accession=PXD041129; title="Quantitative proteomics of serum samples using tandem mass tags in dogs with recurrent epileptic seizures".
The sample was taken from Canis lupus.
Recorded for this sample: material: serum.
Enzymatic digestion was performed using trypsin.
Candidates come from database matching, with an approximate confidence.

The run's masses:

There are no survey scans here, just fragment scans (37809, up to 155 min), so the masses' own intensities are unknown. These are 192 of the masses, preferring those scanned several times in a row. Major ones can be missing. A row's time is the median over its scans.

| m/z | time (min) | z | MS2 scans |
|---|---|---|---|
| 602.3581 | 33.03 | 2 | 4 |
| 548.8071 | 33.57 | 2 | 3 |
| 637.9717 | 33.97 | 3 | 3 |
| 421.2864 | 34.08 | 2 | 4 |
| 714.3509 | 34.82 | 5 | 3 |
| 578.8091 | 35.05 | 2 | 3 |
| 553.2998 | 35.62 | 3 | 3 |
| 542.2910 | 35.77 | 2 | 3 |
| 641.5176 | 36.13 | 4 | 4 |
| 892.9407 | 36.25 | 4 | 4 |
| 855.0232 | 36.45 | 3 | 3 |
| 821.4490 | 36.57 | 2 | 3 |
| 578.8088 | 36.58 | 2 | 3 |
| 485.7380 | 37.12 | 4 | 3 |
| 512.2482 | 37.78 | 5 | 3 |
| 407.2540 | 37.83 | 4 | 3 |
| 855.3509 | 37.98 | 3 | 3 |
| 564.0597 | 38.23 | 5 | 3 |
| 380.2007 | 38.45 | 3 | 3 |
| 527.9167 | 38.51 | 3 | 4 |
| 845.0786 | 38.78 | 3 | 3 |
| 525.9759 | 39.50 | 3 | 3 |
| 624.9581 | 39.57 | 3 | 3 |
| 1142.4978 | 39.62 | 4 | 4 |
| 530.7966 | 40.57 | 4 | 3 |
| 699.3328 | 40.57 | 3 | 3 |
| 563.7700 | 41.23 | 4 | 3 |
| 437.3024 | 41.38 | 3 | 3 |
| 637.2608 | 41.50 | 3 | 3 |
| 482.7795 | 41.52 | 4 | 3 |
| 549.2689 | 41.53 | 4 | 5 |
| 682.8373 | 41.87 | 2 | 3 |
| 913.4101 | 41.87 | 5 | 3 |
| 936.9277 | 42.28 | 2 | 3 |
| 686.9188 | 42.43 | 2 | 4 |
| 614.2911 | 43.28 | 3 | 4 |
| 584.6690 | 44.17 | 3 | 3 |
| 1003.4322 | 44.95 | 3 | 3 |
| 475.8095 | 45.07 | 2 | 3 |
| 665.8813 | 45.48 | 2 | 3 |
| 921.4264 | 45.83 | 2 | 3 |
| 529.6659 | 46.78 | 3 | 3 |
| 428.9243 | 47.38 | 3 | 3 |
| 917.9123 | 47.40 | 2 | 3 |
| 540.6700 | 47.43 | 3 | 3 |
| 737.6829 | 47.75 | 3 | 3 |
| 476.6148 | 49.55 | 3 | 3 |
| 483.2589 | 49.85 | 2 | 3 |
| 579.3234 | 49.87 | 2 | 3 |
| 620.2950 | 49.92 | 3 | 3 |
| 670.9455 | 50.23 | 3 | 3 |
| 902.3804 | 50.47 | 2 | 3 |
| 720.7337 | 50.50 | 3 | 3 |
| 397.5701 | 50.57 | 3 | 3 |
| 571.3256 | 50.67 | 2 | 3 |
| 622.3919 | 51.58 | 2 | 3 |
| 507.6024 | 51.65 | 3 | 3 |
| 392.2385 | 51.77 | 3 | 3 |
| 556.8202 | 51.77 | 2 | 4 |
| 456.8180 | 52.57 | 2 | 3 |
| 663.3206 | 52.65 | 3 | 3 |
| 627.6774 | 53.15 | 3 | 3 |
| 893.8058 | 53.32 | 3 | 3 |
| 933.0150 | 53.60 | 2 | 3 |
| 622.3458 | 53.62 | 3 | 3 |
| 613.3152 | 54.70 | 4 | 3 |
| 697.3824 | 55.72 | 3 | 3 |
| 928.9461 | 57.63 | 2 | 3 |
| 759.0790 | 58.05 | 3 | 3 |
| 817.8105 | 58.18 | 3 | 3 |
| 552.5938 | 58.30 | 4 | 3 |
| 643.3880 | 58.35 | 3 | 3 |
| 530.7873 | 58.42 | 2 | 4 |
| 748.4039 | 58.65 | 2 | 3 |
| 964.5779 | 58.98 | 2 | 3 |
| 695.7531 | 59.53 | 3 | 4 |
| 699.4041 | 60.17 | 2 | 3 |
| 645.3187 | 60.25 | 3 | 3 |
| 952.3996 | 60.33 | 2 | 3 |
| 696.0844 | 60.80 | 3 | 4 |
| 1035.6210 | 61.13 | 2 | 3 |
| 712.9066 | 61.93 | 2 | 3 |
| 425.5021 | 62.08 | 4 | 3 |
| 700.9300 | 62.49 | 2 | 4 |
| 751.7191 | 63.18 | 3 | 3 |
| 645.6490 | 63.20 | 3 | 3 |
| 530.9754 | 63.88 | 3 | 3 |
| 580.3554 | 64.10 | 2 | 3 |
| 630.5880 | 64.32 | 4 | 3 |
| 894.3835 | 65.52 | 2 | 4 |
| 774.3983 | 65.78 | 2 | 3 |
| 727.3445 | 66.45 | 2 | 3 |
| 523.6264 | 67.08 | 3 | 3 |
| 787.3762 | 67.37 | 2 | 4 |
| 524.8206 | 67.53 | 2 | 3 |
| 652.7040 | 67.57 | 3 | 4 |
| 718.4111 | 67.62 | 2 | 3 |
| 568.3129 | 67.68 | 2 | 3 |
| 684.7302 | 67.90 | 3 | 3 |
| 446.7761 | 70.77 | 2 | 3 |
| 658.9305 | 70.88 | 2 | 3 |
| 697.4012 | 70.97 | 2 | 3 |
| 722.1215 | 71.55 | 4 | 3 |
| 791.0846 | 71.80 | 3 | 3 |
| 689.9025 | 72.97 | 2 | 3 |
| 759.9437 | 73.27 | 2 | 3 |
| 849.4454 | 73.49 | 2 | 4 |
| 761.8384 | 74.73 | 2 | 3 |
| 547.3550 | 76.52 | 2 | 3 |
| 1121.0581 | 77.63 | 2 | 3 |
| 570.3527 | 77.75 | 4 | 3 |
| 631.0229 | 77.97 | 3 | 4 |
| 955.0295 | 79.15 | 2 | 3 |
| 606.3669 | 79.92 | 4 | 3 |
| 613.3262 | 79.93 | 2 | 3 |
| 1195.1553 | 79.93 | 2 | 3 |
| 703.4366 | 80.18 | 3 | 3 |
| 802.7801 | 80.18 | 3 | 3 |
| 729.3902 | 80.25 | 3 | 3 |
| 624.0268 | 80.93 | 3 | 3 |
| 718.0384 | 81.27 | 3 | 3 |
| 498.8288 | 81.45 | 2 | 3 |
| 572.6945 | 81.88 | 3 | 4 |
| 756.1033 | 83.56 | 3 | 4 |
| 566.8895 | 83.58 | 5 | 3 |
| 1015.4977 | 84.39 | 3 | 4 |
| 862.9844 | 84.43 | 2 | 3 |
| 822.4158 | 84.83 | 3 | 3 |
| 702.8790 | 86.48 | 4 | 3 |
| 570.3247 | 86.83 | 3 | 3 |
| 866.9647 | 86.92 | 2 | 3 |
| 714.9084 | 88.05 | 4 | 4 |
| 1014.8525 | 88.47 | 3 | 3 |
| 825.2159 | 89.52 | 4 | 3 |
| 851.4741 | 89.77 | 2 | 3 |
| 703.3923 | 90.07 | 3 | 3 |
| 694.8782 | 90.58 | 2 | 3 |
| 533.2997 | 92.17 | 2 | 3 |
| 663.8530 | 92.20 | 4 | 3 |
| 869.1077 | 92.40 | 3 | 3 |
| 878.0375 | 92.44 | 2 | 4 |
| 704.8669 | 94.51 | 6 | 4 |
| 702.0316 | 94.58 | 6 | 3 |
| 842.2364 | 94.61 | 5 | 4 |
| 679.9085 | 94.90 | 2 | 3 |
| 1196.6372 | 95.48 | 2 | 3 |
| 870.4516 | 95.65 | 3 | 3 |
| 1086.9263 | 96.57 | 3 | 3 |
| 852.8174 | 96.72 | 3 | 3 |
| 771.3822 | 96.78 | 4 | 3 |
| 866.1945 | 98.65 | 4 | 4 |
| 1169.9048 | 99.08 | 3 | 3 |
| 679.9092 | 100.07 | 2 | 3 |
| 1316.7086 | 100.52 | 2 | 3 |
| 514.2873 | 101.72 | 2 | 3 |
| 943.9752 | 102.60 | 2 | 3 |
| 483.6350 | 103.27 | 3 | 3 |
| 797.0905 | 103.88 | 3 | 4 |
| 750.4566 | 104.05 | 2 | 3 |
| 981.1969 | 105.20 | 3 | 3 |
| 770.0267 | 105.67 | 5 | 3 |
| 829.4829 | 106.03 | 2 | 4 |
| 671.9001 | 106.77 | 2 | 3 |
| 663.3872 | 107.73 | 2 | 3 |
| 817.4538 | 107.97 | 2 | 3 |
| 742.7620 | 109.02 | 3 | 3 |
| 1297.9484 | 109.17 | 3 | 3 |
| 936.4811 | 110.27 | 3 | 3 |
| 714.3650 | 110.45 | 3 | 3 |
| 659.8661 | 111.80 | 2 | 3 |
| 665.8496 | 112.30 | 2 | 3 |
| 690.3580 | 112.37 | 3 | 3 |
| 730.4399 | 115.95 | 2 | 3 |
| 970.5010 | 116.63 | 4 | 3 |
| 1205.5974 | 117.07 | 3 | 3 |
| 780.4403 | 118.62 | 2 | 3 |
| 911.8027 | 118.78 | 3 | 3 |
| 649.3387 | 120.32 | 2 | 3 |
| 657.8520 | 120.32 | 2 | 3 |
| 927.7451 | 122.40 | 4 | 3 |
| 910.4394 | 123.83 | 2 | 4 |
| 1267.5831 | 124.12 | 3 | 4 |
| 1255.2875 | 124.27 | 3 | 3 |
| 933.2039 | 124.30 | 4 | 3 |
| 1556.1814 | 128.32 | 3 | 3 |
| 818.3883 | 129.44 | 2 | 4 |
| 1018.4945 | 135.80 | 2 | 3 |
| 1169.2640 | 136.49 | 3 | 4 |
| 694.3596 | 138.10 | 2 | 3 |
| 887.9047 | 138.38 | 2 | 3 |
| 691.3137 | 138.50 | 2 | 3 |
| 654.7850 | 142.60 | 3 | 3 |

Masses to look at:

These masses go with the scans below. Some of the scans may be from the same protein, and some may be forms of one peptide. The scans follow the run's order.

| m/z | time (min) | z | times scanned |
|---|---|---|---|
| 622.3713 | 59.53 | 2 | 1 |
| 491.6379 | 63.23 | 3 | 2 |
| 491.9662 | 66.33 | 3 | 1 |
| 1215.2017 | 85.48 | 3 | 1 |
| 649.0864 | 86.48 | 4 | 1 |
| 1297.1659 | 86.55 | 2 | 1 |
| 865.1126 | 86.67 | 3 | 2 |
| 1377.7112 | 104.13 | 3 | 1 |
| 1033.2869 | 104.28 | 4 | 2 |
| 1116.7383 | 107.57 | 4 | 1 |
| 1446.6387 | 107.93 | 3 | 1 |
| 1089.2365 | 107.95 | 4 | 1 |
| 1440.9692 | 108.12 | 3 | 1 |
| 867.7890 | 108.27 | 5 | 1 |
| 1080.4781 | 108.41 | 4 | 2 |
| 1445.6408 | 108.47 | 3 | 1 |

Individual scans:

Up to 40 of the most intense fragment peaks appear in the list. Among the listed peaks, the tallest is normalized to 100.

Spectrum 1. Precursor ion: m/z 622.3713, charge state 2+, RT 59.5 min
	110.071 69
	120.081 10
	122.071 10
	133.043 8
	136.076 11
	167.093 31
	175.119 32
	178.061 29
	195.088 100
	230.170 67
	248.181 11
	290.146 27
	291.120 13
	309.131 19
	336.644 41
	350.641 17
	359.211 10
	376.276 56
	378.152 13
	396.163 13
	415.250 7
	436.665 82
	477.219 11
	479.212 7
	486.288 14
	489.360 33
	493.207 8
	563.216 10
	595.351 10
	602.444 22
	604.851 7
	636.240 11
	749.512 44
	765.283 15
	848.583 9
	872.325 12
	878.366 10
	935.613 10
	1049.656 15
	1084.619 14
Assignment: GHNSVFLLK[+229.1629]
Certainty: firm
Next best: -
Source protein: Hemopexin (HPX, A0A8C0T7L3)
Assigned peaks: 376.276 y1, 489.360 y2, 602.444 y3, 749.512 y4, 848.583 y5, 935.613 y6, 1049.656 y7, 195.088 b2, 309.131 b3, 396.163 b4, 291.120 b3-H2O, 378.152 b4-H2O, 477.219 b5-H2O, 167.093 a2, 110.071 immonium H, 120.081 immonium F, 230.170 cleaved tag

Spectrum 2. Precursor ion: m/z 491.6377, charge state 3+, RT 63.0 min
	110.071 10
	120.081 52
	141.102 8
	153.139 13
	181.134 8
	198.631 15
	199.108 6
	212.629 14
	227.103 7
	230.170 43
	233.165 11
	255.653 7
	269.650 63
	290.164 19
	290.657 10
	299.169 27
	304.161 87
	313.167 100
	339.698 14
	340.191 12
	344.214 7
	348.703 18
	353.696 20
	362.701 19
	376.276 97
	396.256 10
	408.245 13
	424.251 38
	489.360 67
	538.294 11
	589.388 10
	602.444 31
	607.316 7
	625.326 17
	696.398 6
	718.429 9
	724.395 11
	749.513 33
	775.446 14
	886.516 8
Against scan 1, the neutral mass is about 229.16 Da heavier. Shared peaks include scan 1's y1, y2, y3 and y4. Shifted by that mass: scan 1's b2 to 424.251, b3 to 538.294, b4 to 625.326.
Assignment: [+229.1629]-GHNSVFLLK[+229.1629]
Certainty: firm
Next best: -
Source protein: Hemopexin (HPX, A0A8C0T7L3)
Assigned peaks: 376.276 y1, 489.360 y2, 602.444 y3, 749.513 y4, 424.251 b2, 212.629 b2++, 538.294 b3, 269.650 b3++, 625.326 b4, 313.167 b4++, 724.395 b5, 362.701 b5++, 607.316 b4-H2O, 304.161 b4-H2O++, 353.696 b5-H2O++, 396.256 a2, 696.398 a5, 110.071 immonium H, 120.081 immonium F, 230.170 cleaved tag

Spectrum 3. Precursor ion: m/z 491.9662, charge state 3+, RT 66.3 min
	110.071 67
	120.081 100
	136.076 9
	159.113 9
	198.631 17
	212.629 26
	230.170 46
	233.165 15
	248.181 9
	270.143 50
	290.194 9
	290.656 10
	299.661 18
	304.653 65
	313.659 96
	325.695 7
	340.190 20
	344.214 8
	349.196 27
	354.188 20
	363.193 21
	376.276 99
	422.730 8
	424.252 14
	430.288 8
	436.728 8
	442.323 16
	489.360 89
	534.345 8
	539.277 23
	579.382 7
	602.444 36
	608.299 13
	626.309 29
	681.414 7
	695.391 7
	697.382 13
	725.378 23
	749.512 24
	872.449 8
Relative to scan 2, the neutral mass is about 0.99 Da heavier. The peaks in common include that scan's b2, b2++, y1, y2, y3 and y4. Shifted by that mass, divided by the ion's charge: scan 2's b3 to 539.277, b3++ to 270.143, b4 to 626.309, b4++ to 313.659, b5 to 725.378.
Assignment: [+229.1629]-GHN[+0.9840]SVFLLK[+229.1629]
Certainty: firm
Next best: -
Source protein: Hemopexin (HPX, A0A8C0T7L3)
Assigned peaks: 376.276 y1, 489.360 y2, 602.444 y3, 749.512 y4, 424.252 b2, 212.629 b2++, 539.277 b3, 270.143 b3++, 626.309 b4, 313.659 b4++, 725.378 b5, 363.193 b5++, 872.449 b6, 436.728 b6++, 608.299 b4-H2O, 304.653 b4-H2O++, 354.188 b5-H2O++, 697.382 a5, 110.071 immonium H, 120.081 immonium F, 230.170 cleaved tag

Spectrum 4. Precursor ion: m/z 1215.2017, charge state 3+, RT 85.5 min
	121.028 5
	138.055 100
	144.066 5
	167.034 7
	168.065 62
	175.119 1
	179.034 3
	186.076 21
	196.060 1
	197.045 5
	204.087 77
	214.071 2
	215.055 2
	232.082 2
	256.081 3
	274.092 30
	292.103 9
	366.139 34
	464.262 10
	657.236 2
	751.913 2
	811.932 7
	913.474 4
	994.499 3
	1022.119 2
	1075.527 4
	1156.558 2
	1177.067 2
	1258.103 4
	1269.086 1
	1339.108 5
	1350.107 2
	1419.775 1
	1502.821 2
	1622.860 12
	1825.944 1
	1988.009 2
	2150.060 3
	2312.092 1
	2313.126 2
Assignment: [+229.1629]-NLTSPVDAAFR plus an N-glycan near 2223 Da; its composition is open, taking the precursor as the M+1 isotope peak
Certainty: good
Next best: -
Source protein: Hemopexin (HPX, A0A8C0T7L3)
Assigned peaks: 175.119 y1, 464.262 y4, 138.055 ox HexNAc fragment, 144.066 ox HexNAc fragment, 168.065 ox HexNAc-2H2O, 186.076 ox HexNAc-H2O, 204.087 ox HexNAc, 366.139 ox HexHexNAc, 811.932 Y1++, 913.474 Y2++, 994.499 Y3++, 1075.527 Y4++, 1156.558 Y5++, 1419.775 Y0, 1622.860 Y1, 1825.944 Y2, 1988.009 Y3, 2150.060 Y4, 2312.092 Y5

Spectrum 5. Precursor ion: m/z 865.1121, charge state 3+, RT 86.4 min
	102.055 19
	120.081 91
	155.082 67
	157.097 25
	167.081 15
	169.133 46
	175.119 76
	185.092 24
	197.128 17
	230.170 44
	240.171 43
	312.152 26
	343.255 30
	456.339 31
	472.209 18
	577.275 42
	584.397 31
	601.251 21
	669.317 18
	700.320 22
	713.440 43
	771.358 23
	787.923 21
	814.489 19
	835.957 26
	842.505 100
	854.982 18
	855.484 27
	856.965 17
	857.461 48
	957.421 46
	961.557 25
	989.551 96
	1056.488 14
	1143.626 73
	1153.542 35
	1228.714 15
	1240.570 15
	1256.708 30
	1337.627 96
Assignment: [+229.1629]-LLQEEFPGIPSPVDAAVEC[+57.0215]HR
Certainty: firm
Next best: -
Source protein: Hemopexin (HPX, A0A8C0T7L3)
Assigned peaks: 175.119 y1, 472.209 y3, 601.251 y4, 700.320 y5, 771.358 y6, 957.421 y8, 1056.488 y9, 1153.542 y10, 577.275 y10++, 1240.570 y11, 1337.627 y12, 669.317 y12++, 343.255 b1, 456.339 b2, 584.397 b3, 713.440 b4, 989.551 b6, 1143.626 b8, 1256.708 b9, 961.557 a6, 1228.714 a9, 155.082 int PG, 157.097 int PS-CO, 167.081 int PS-H2O, 169.133 int PV-CO, 185.092 int PS, 197.128 int PV, 102.055 immonium E, 120.081 immonium F, 230.170 cleaved tag

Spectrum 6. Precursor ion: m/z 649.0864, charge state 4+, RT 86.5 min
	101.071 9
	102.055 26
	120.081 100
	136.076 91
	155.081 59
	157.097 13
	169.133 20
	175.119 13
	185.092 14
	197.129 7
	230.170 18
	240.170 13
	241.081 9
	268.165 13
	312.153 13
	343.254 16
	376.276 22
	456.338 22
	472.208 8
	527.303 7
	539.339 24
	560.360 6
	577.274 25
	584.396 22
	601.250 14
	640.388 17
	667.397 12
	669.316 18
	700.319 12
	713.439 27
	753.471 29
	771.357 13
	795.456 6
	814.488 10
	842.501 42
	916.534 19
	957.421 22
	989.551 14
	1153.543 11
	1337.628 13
Same neutral mass as scan 5, at another charge and at about the same time. Shared peaks include scan 5's y4, y5, y6, y8, y10, y10++, y12 and y12++.
Assignment: [+229.1629]-LLQEEFPGIPSPVDAAVEC[+57.0215]HR
Certainty: firm
Next best: -
Source protein: Hemopexin (HPX, A0A8C0T7L3)
Assigned peaks: 175.119 y1, 472.208 y3, 601.250 y4, 700.319 y5, 771.357 y6, 957.421 y8, 1153.543 y10, 577.274 y10++, 1337.628 y12, 669.316 y12++, 343.254 b1, 456.338 b2, 584.396 b3, 713.439 b4, 989.551 b6, 155.081 int PG, 157.097 int PS-CO, 169.133 int PV-CO, 185.092 int PS, 197.129 int PV, 268.165 int PGI, 312.153 int PVD, 101.071 immonium Q, 102.055 immonium E, 120.081 immonium F, 230.170 cleaved tag

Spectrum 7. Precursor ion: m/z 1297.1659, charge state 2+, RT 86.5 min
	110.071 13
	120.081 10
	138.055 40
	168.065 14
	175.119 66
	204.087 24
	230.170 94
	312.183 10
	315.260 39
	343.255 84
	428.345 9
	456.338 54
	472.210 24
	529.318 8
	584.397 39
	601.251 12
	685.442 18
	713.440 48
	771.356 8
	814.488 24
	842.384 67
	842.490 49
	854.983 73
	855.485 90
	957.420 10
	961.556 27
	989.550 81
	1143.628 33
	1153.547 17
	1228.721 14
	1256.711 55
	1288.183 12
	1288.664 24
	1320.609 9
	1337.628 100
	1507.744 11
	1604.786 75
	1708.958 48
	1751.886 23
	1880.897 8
The same neutral mass as scan 6, in a different charge state and at about the same time. The peaks in common include that scan's b6, y1, y3, y4, y6, y8, y10 and y12.
Assignment: [+229.1629]-LLQEEFPGIPSPVDAAVEC[+57.0215]HR
Certainty: firm
Next best: -
Source protein: Hemopexin (HPX, A0A8C0T7L3)
Assigned peaks: 175.119 y1, 472.210 y3, 601.251 y4, 771.356 y6, 957.420 y8, 1153.547 y10, 1337.628 y12, 1507.744 y14, 1604.786 y15, 1880.897 y17, 343.255 b1, 456.338 b2, 584.397 b3, 713.440 b4, 842.490 b5, 989.550 b6, 1143.628 b8, 1256.711 b9, 1320.609 y12-NH3, 315.260 a1, 428.345 a2, 685.442 a4, 814.488 a5, 961.556 a6, 1228.721 a9, 1288.664 p-NH3++, 110.071 immonium H, 120.081 immonium F, 230.170 cleaved tag

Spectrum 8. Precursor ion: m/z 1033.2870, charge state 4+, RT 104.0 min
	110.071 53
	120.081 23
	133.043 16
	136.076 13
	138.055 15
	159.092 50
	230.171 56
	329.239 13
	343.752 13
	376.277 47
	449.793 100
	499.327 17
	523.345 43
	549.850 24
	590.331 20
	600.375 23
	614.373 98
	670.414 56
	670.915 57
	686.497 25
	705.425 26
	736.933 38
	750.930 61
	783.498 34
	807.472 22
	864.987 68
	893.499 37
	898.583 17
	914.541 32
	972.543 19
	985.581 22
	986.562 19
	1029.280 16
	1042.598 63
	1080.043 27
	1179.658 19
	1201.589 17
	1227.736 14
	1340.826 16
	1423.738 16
Assignment: [+229.1629]-VK[+229.1629]PDVTELC[+57.0215]LDGWSFDATTLDEHGAMLFFK[+229.1629]
Certainty: firm
Next best: -
Source protein: Hemopexin (HPX, A0A8C0T7L3)
Assigned peaks: 376.277 y1, 523.345 y2, 670.414 y3, 783.498 y4, 914.541 y5, 985.581 y6, 1042.598 y7, 1179.658 y8, 590.331 y8++, 1423.738 y10, 1080.043 y17++, 1201.589 y19++, 329.239 b1, 686.497 b2, 343.752 b2++, 898.583 b4, 449.793 b4++, 499.327 b5++, 549.850 b6++, 1227.736 b7, 614.373 b7++, 1340.826 b8, 670.915 b8++, 750.930 b9++, 807.472 b10++, 864.987 b11++, 893.499 b12++, 110.071 immonium H, 120.081 immonium F, 133.043 immonium C(cam), 159.092 immonium W, 230.171 cleaved tag

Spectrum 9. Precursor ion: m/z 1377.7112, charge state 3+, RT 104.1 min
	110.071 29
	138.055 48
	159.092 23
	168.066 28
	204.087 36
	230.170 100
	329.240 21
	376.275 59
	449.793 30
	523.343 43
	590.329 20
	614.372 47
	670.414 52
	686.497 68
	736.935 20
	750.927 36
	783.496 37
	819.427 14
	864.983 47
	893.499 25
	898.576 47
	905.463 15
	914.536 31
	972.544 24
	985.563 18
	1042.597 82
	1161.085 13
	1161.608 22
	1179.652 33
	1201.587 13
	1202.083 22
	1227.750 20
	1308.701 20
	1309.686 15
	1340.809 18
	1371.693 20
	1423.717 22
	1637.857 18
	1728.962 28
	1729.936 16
Assignment: [+229.1629]-VK[+229.1629]PDVTELC[+57.0215]LDGWSFDATTLDEHGAMLFFK[+229.1629] isolated at M+1
Certainty: firm
Next best: -
Source protein: Hemopexin (HPX, A0A8C0T7L3)
Assigned peaks: 376.275 y1, 523.343 y2, 670.414 y3, 783.496 y4, 914.536 y5, 985.563 y6, 1042.597 y7, 1179.652 y8, 590.329 y8++, 1308.701 y9, 1423.717 y10, 1637.857 y12, 819.427 y12++, 905.463 y14++, 1201.587 y19++, 329.240 b1, 686.497 b2, 898.576 b4, 449.793 b4++, 1227.750 b7, 614.372 b7++, 1340.809 b8, 750.927 b9++, 1728.962 b11, 864.983 b11++, 893.499 b12++, 1161.085 b16++, 1371.693 p-NH3+++, 110.071 immonium H, 159.092 immonium W, 230.170 cleaved tag, 1202.083 y19++ 13C

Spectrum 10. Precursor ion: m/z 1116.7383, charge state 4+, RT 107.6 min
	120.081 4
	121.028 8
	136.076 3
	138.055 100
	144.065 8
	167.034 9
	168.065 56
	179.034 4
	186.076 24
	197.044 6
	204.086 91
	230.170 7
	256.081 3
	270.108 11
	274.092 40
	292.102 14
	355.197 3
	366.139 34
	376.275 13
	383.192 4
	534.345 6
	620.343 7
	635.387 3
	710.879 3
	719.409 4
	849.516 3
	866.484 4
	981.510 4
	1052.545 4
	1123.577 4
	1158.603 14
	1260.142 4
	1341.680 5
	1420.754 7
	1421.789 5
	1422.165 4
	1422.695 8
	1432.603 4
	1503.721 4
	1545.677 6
Assignment: [+229.1629]-GN[+2350.8304]QTWFWDLTTGTK[+229.1629]
Certainty: good
Next best: -
Source protein: Hemopexin (HPX, A0A8C0T7L3)
Assigned peaks: 376.275 y1, 534.345 y3, 635.387 y4, 849.516 y6, 719.409 y5-NH3, 138.055 ox HexNAc fragment, 144.065 ox HexNAc fragment, 168.065 ox HexNAc-2H2O, 186.076 ox HexNAc-H2O, 204.086 ox HexNAc, 274.092 ox NeuAc-H2O, 292.102 ox NeuAc, 366.139 ox HexHexNAc, 1158.603 Y1++, 1260.142 Y2++, 1422.165 Y4++, 120.081 immonium F, 230.170 cleaved tag

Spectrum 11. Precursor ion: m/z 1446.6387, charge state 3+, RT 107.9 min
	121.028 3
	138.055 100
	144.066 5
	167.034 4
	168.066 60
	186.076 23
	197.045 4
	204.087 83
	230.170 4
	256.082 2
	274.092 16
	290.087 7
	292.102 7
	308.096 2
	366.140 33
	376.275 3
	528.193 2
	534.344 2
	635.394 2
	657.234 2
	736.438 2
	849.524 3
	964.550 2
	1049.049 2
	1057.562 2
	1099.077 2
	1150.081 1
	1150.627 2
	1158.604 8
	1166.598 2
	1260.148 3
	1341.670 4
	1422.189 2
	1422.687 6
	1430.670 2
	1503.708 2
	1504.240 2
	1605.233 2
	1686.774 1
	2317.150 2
Assignment: [+229.1629]-GNQTWFWDLTTGTK[+229.1629] plus an N-glycan near 2223 Da; its composition is open, taking the precursor as the M+2 isotope peak
Certainty: good
Next best: -
Source protein: Hemopexin (HPX, A0A8C0T7L3)
Assigned peaks: 376.275 y1, 534.344 y3, 635.394 y4, 736.438 y5, 849.524 y6, 964.550 y7, 1150.627 y8, 138.055 ox HexNAc fragment, 144.066 ox HexNAc fragment, 168.066 ox HexNAc-2H2O, 186.076 ox HexNAc-H2O, 204.087 ox HexNAc, 366.140 ox HexHexNAc, 528.193 ox Hex2HexNAc, 1158.604 Y1++, 1260.148 Y2++, 1422.189 Y4++, 230.170 cleaved tag, 1422.687 Y4++ 13C

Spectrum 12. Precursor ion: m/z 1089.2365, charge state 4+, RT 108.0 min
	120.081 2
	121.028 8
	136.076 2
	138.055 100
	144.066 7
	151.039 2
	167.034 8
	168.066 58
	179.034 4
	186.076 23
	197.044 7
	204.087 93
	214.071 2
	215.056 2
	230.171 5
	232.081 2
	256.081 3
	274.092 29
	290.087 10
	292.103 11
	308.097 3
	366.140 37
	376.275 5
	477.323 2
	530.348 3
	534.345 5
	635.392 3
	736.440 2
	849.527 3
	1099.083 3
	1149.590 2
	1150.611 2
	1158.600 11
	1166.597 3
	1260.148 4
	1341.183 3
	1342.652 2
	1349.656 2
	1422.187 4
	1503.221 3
Assignment: [+229.1629]-GNQTWFWDLTTGTK[+229.1629] carrying about 2239 Da of N-glycan of unsettled composition, taking the precursor as the M+2 isotope peak
Certainty: good
Next best: -
Source protein: Hemopexin (HPX, A0A8C0T7L3)
Assigned peaks: 376.275 y1, 477.323 y2, 534.345 y3, 635.392 y4, 736.440 y5, 849.527 y6, 138.055 ox HexNAc fragment, 144.066 ox HexNAc fragment, 168.066 ox HexNAc-2H2O, 186.076 ox HexNAc-H2O, 204.087 ox HexNAc, 366.140 ox HexHexNAc, 1158.600 Y1++, 1260.148 Y2++, 1422.187 Y4++, 1503.221 Y5++, 120.081 immonium F, 230.171 cleaved tag

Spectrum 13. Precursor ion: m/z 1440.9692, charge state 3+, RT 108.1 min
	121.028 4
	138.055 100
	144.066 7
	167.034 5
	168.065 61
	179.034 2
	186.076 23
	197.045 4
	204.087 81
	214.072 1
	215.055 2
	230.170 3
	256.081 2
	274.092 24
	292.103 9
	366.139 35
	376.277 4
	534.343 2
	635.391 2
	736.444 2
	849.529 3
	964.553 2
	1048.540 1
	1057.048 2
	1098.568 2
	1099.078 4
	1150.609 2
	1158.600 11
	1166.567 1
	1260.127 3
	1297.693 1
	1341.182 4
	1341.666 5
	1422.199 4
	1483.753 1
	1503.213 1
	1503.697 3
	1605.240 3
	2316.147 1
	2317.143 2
Assignment: [+229.1629]-GNQTWFWDLTTGTK[+229.1629] plus an N-glycan near 2206 Da; its composition is open, taking the precursor as the M+2 isotope peak
Certainty: good
Next best: -
Source protein: Hemopexin (HPX, A0A8C0T7L3)
Assigned peaks: 376.277 y1, 534.343 y3, 635.391 y4, 736.444 y5, 849.529 y6, 964.553 y7, 1150.609 y8, 1297.693 y9, 1483.753 y10, 138.055 ox HexNAc fragment, 144.066 ox HexNAc fragment, 168.065 ox HexNAc-2H2O, 186.076 ox HexNAc-H2O, 204.087 ox HexNAc, 274.092 ox NeuAc-H2O, 292.103 ox NeuAc, 366.139 ox HexHexNAc, 1057.048 Y0++, 1158.600 Y1++, 1260.127 Y2++, 1341.182 Y3++, 1422.199 Y4++, 1503.213 Y5++, 2316.147 Y1, 230.170 cleaved tag, 2317.143 Y1 13C

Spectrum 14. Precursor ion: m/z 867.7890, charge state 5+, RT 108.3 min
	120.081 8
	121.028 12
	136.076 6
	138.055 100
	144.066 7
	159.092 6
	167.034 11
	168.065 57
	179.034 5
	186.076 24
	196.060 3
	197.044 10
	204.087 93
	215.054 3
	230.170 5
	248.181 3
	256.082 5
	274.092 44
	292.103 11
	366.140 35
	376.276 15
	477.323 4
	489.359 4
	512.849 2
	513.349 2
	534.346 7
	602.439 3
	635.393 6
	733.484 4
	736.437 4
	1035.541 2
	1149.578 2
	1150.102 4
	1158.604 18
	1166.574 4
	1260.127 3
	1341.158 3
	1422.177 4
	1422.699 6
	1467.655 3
Assignment: [+229.1629]-GNQTWFWDLTTGTK[+229.1629] carrying about 2222 Da of N-glycan of unsettled composition
Certainty: good
Next best: -
Source protein: Hemopexin (HPX, A0A8C0T7L3)
Assigned peaks: 376.276 y1, 477.323 y2, 534.346 y3, 635.393 y4, 736.437 y5, 1149.578 b7, 138.055 ox HexNAc fragment, 144.066 ox HexNAc fragment, 168.065 ox HexNAc-2H2O, 186.076 ox HexNAc-H2O, 204.087 ox HexNAc, 274.092 ox NeuAc-H2O, 292.103 ox NeuAc, 366.140 ox HexHexNAc, 1158.604 Y1++, 1260.127 Y2++, 1341.158 Y3++, 1422.177 Y4++, 120.081 immonium F, 159.092 immonium W, 230.170 cleaved tag

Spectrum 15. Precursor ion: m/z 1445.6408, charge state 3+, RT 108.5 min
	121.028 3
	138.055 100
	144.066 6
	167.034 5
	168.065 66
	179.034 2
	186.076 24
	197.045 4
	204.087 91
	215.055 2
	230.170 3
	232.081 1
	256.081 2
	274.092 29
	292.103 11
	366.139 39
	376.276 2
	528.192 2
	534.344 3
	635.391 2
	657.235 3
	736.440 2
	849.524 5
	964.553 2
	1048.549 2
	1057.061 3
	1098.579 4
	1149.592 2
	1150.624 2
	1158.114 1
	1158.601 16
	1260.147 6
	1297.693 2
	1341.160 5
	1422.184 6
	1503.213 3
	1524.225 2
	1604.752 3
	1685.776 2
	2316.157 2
Assignment: [+229.1629]-GNQTWFWDLTTGTK[+229.1629] with an N-glycan of about 2222 Da, composition not settled
Certainty: good
Next best: -
Source protein: Hemopexin (HPX, A0A8C0T7L3)
Assigned peaks: 376.276 y1, 534.344 y3, 635.391 y4, 736.440 y5, 849.524 y6, 964.553 y7, 1150.624 y8, 1297.693 y9, 138.055 ox HexNAc fragment, 144.066 ox HexNAc fragment, 168.065 ox HexNAc-2H2O, 186.076 ox HexNAc-H2O, 204.087 ox HexNAc, 274.092 ox NeuAc-H2O, 292.103 ox NeuAc, 366.139 ox HexHexNAc, 528.192 ox Hex2HexNAc, 657.235 ox HexHexNAcNeuAc, 1057.061 Y0++, 1158.601 Y1++, 1260.147 Y2++, 1341.160 Y3++, 1422.184 Y4++, 1503.213 Y5++, 230.170 cleaved tag

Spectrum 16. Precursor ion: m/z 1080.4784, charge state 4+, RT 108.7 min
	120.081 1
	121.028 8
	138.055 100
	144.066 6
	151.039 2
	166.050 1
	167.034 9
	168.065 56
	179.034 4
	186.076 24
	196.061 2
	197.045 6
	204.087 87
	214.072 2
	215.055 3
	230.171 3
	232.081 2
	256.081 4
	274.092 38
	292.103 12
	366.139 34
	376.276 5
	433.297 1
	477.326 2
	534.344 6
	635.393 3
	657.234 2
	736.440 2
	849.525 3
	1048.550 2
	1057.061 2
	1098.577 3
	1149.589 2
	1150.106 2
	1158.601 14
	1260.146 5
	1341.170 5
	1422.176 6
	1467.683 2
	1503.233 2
Assignment: [+229.1629]-GN[+2204.7724]QTWFWDLTTGTK[+229.1629] isolated at M+1
Certainty: good
Next best: -
Source protein: Hemopexin (HPX, A0A8C0T7L3)
Assigned peaks: 376.276 y1, 477.326 y2, 534.344 y3, 635.393 y4, 736.440 y5, 849.525 y6, 138.055 ox HexNAc fragment, 144.066 ox HexNAc fragment, 168.065 ox HexNAc-2H2O, 186.076 ox HexNAc-H2O, 204.087 ox HexNAc, 274.092 ox NeuAc-H2O, 292.103 ox NeuAc, 366.139 ox HexHexNAc, 657.234 ox HexHexNAcNeuAc, 1057.061 Y0++, 1158.601 Y1++, 1260.146 Y2++, 1341.170 Y3++, 1503.233 Y5++, 120.081 immonium F, 230.171 cleaved tag

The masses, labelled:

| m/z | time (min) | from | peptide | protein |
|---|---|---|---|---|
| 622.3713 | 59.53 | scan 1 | GHNSVFLLK[+229.1629] | HPX |
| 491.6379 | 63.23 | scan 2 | [+229.1629]-GHNSVFLLK[+229.1629] | HPX |
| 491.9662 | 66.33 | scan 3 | [+229.1629]-GHN[+0.9840]SVFLLK[+229.1629] | HPX |
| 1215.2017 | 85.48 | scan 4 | [+229.1629]-NLTSPVDAAFR carrying about 2223 Da of N-glycan of unsettled composition, taking the precursor as the M+1 isotope peak | HPX |
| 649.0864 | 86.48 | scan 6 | [+229.1629]-LLQEEFPGIPSPVDAAVEC[+57.0215]HR | HPX |
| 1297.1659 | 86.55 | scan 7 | [+229.1629]-LLQEEFPGIPSPVDAAVEC[+57.0215]HR | HPX |
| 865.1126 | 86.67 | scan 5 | [+229.1629]-LLQEEFPGIPSPVDAAVEC[+57.0215]HR | HPX |
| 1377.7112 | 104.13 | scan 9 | [+229.1629]-VK[+229.1629]PDVTELC[+57.0215]LDGWSFDATTLDEHGAMLFFK[+229.1629] isolated at M+1 | HPX |
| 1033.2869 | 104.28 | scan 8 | [+229.1629]-VK[+229.1629]PDVTELC[+57.0215]LDGWSFDATTLDEHGAMLFFK[+229.1629] | HPX |
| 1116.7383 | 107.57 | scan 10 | [+229.1629]-GN[+2350.8304]QTWFWDLTTGTK[+229.1629] | HPX |
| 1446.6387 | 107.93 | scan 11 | [+229.1629]-GNQTWFWDLTTGTK[+229.1629] carrying about 2223 Da of N-glycan of unsettled composition, taking the precursor as the M+2 isotope peak | HPX |
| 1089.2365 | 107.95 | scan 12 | [+229.1629]-GNQTWFWDLTTGTK[+229.1629], glycosylated (about 2239 Da of glycan, composition uncertain), taking the precursor as the M+2 isotope peak | HPX |
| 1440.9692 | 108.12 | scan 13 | [+229.1629]-GNQTWFWDLTTGTK[+229.1629], glycosylated (about 2206 Da of glycan, composition uncertain), taking the precursor as the M+2 isotope peak | HPX |
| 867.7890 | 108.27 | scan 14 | [+229.1629]-GNQTWFWDLTTGTK[+229.1629], glycosylated (about 2222 Da of glycan, composition uncertain) | HPX |
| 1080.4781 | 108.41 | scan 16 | [+229.1629]-GN[+2204.7724]QTWFWDLTTGTK[+229.1629] isolated at M+1 | HPX |
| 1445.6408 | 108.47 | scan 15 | [+229.1629]-GNQTWFWDLTTGTK[+229.1629] with an N-glycan of about 2222 Da, composition not settled | HPX |

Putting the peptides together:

- Scans 1, 2, 3, 4, 5, 6, 7, 8, 9, 10, 11, 12, 13, 14, 15 and 16: 5 peptides of Hemopexin (HPX, A0A8C0T7L3). These scans cover residues 38-67, 88-98, 100-108, 127-147 and 160-173 of its 458 residues.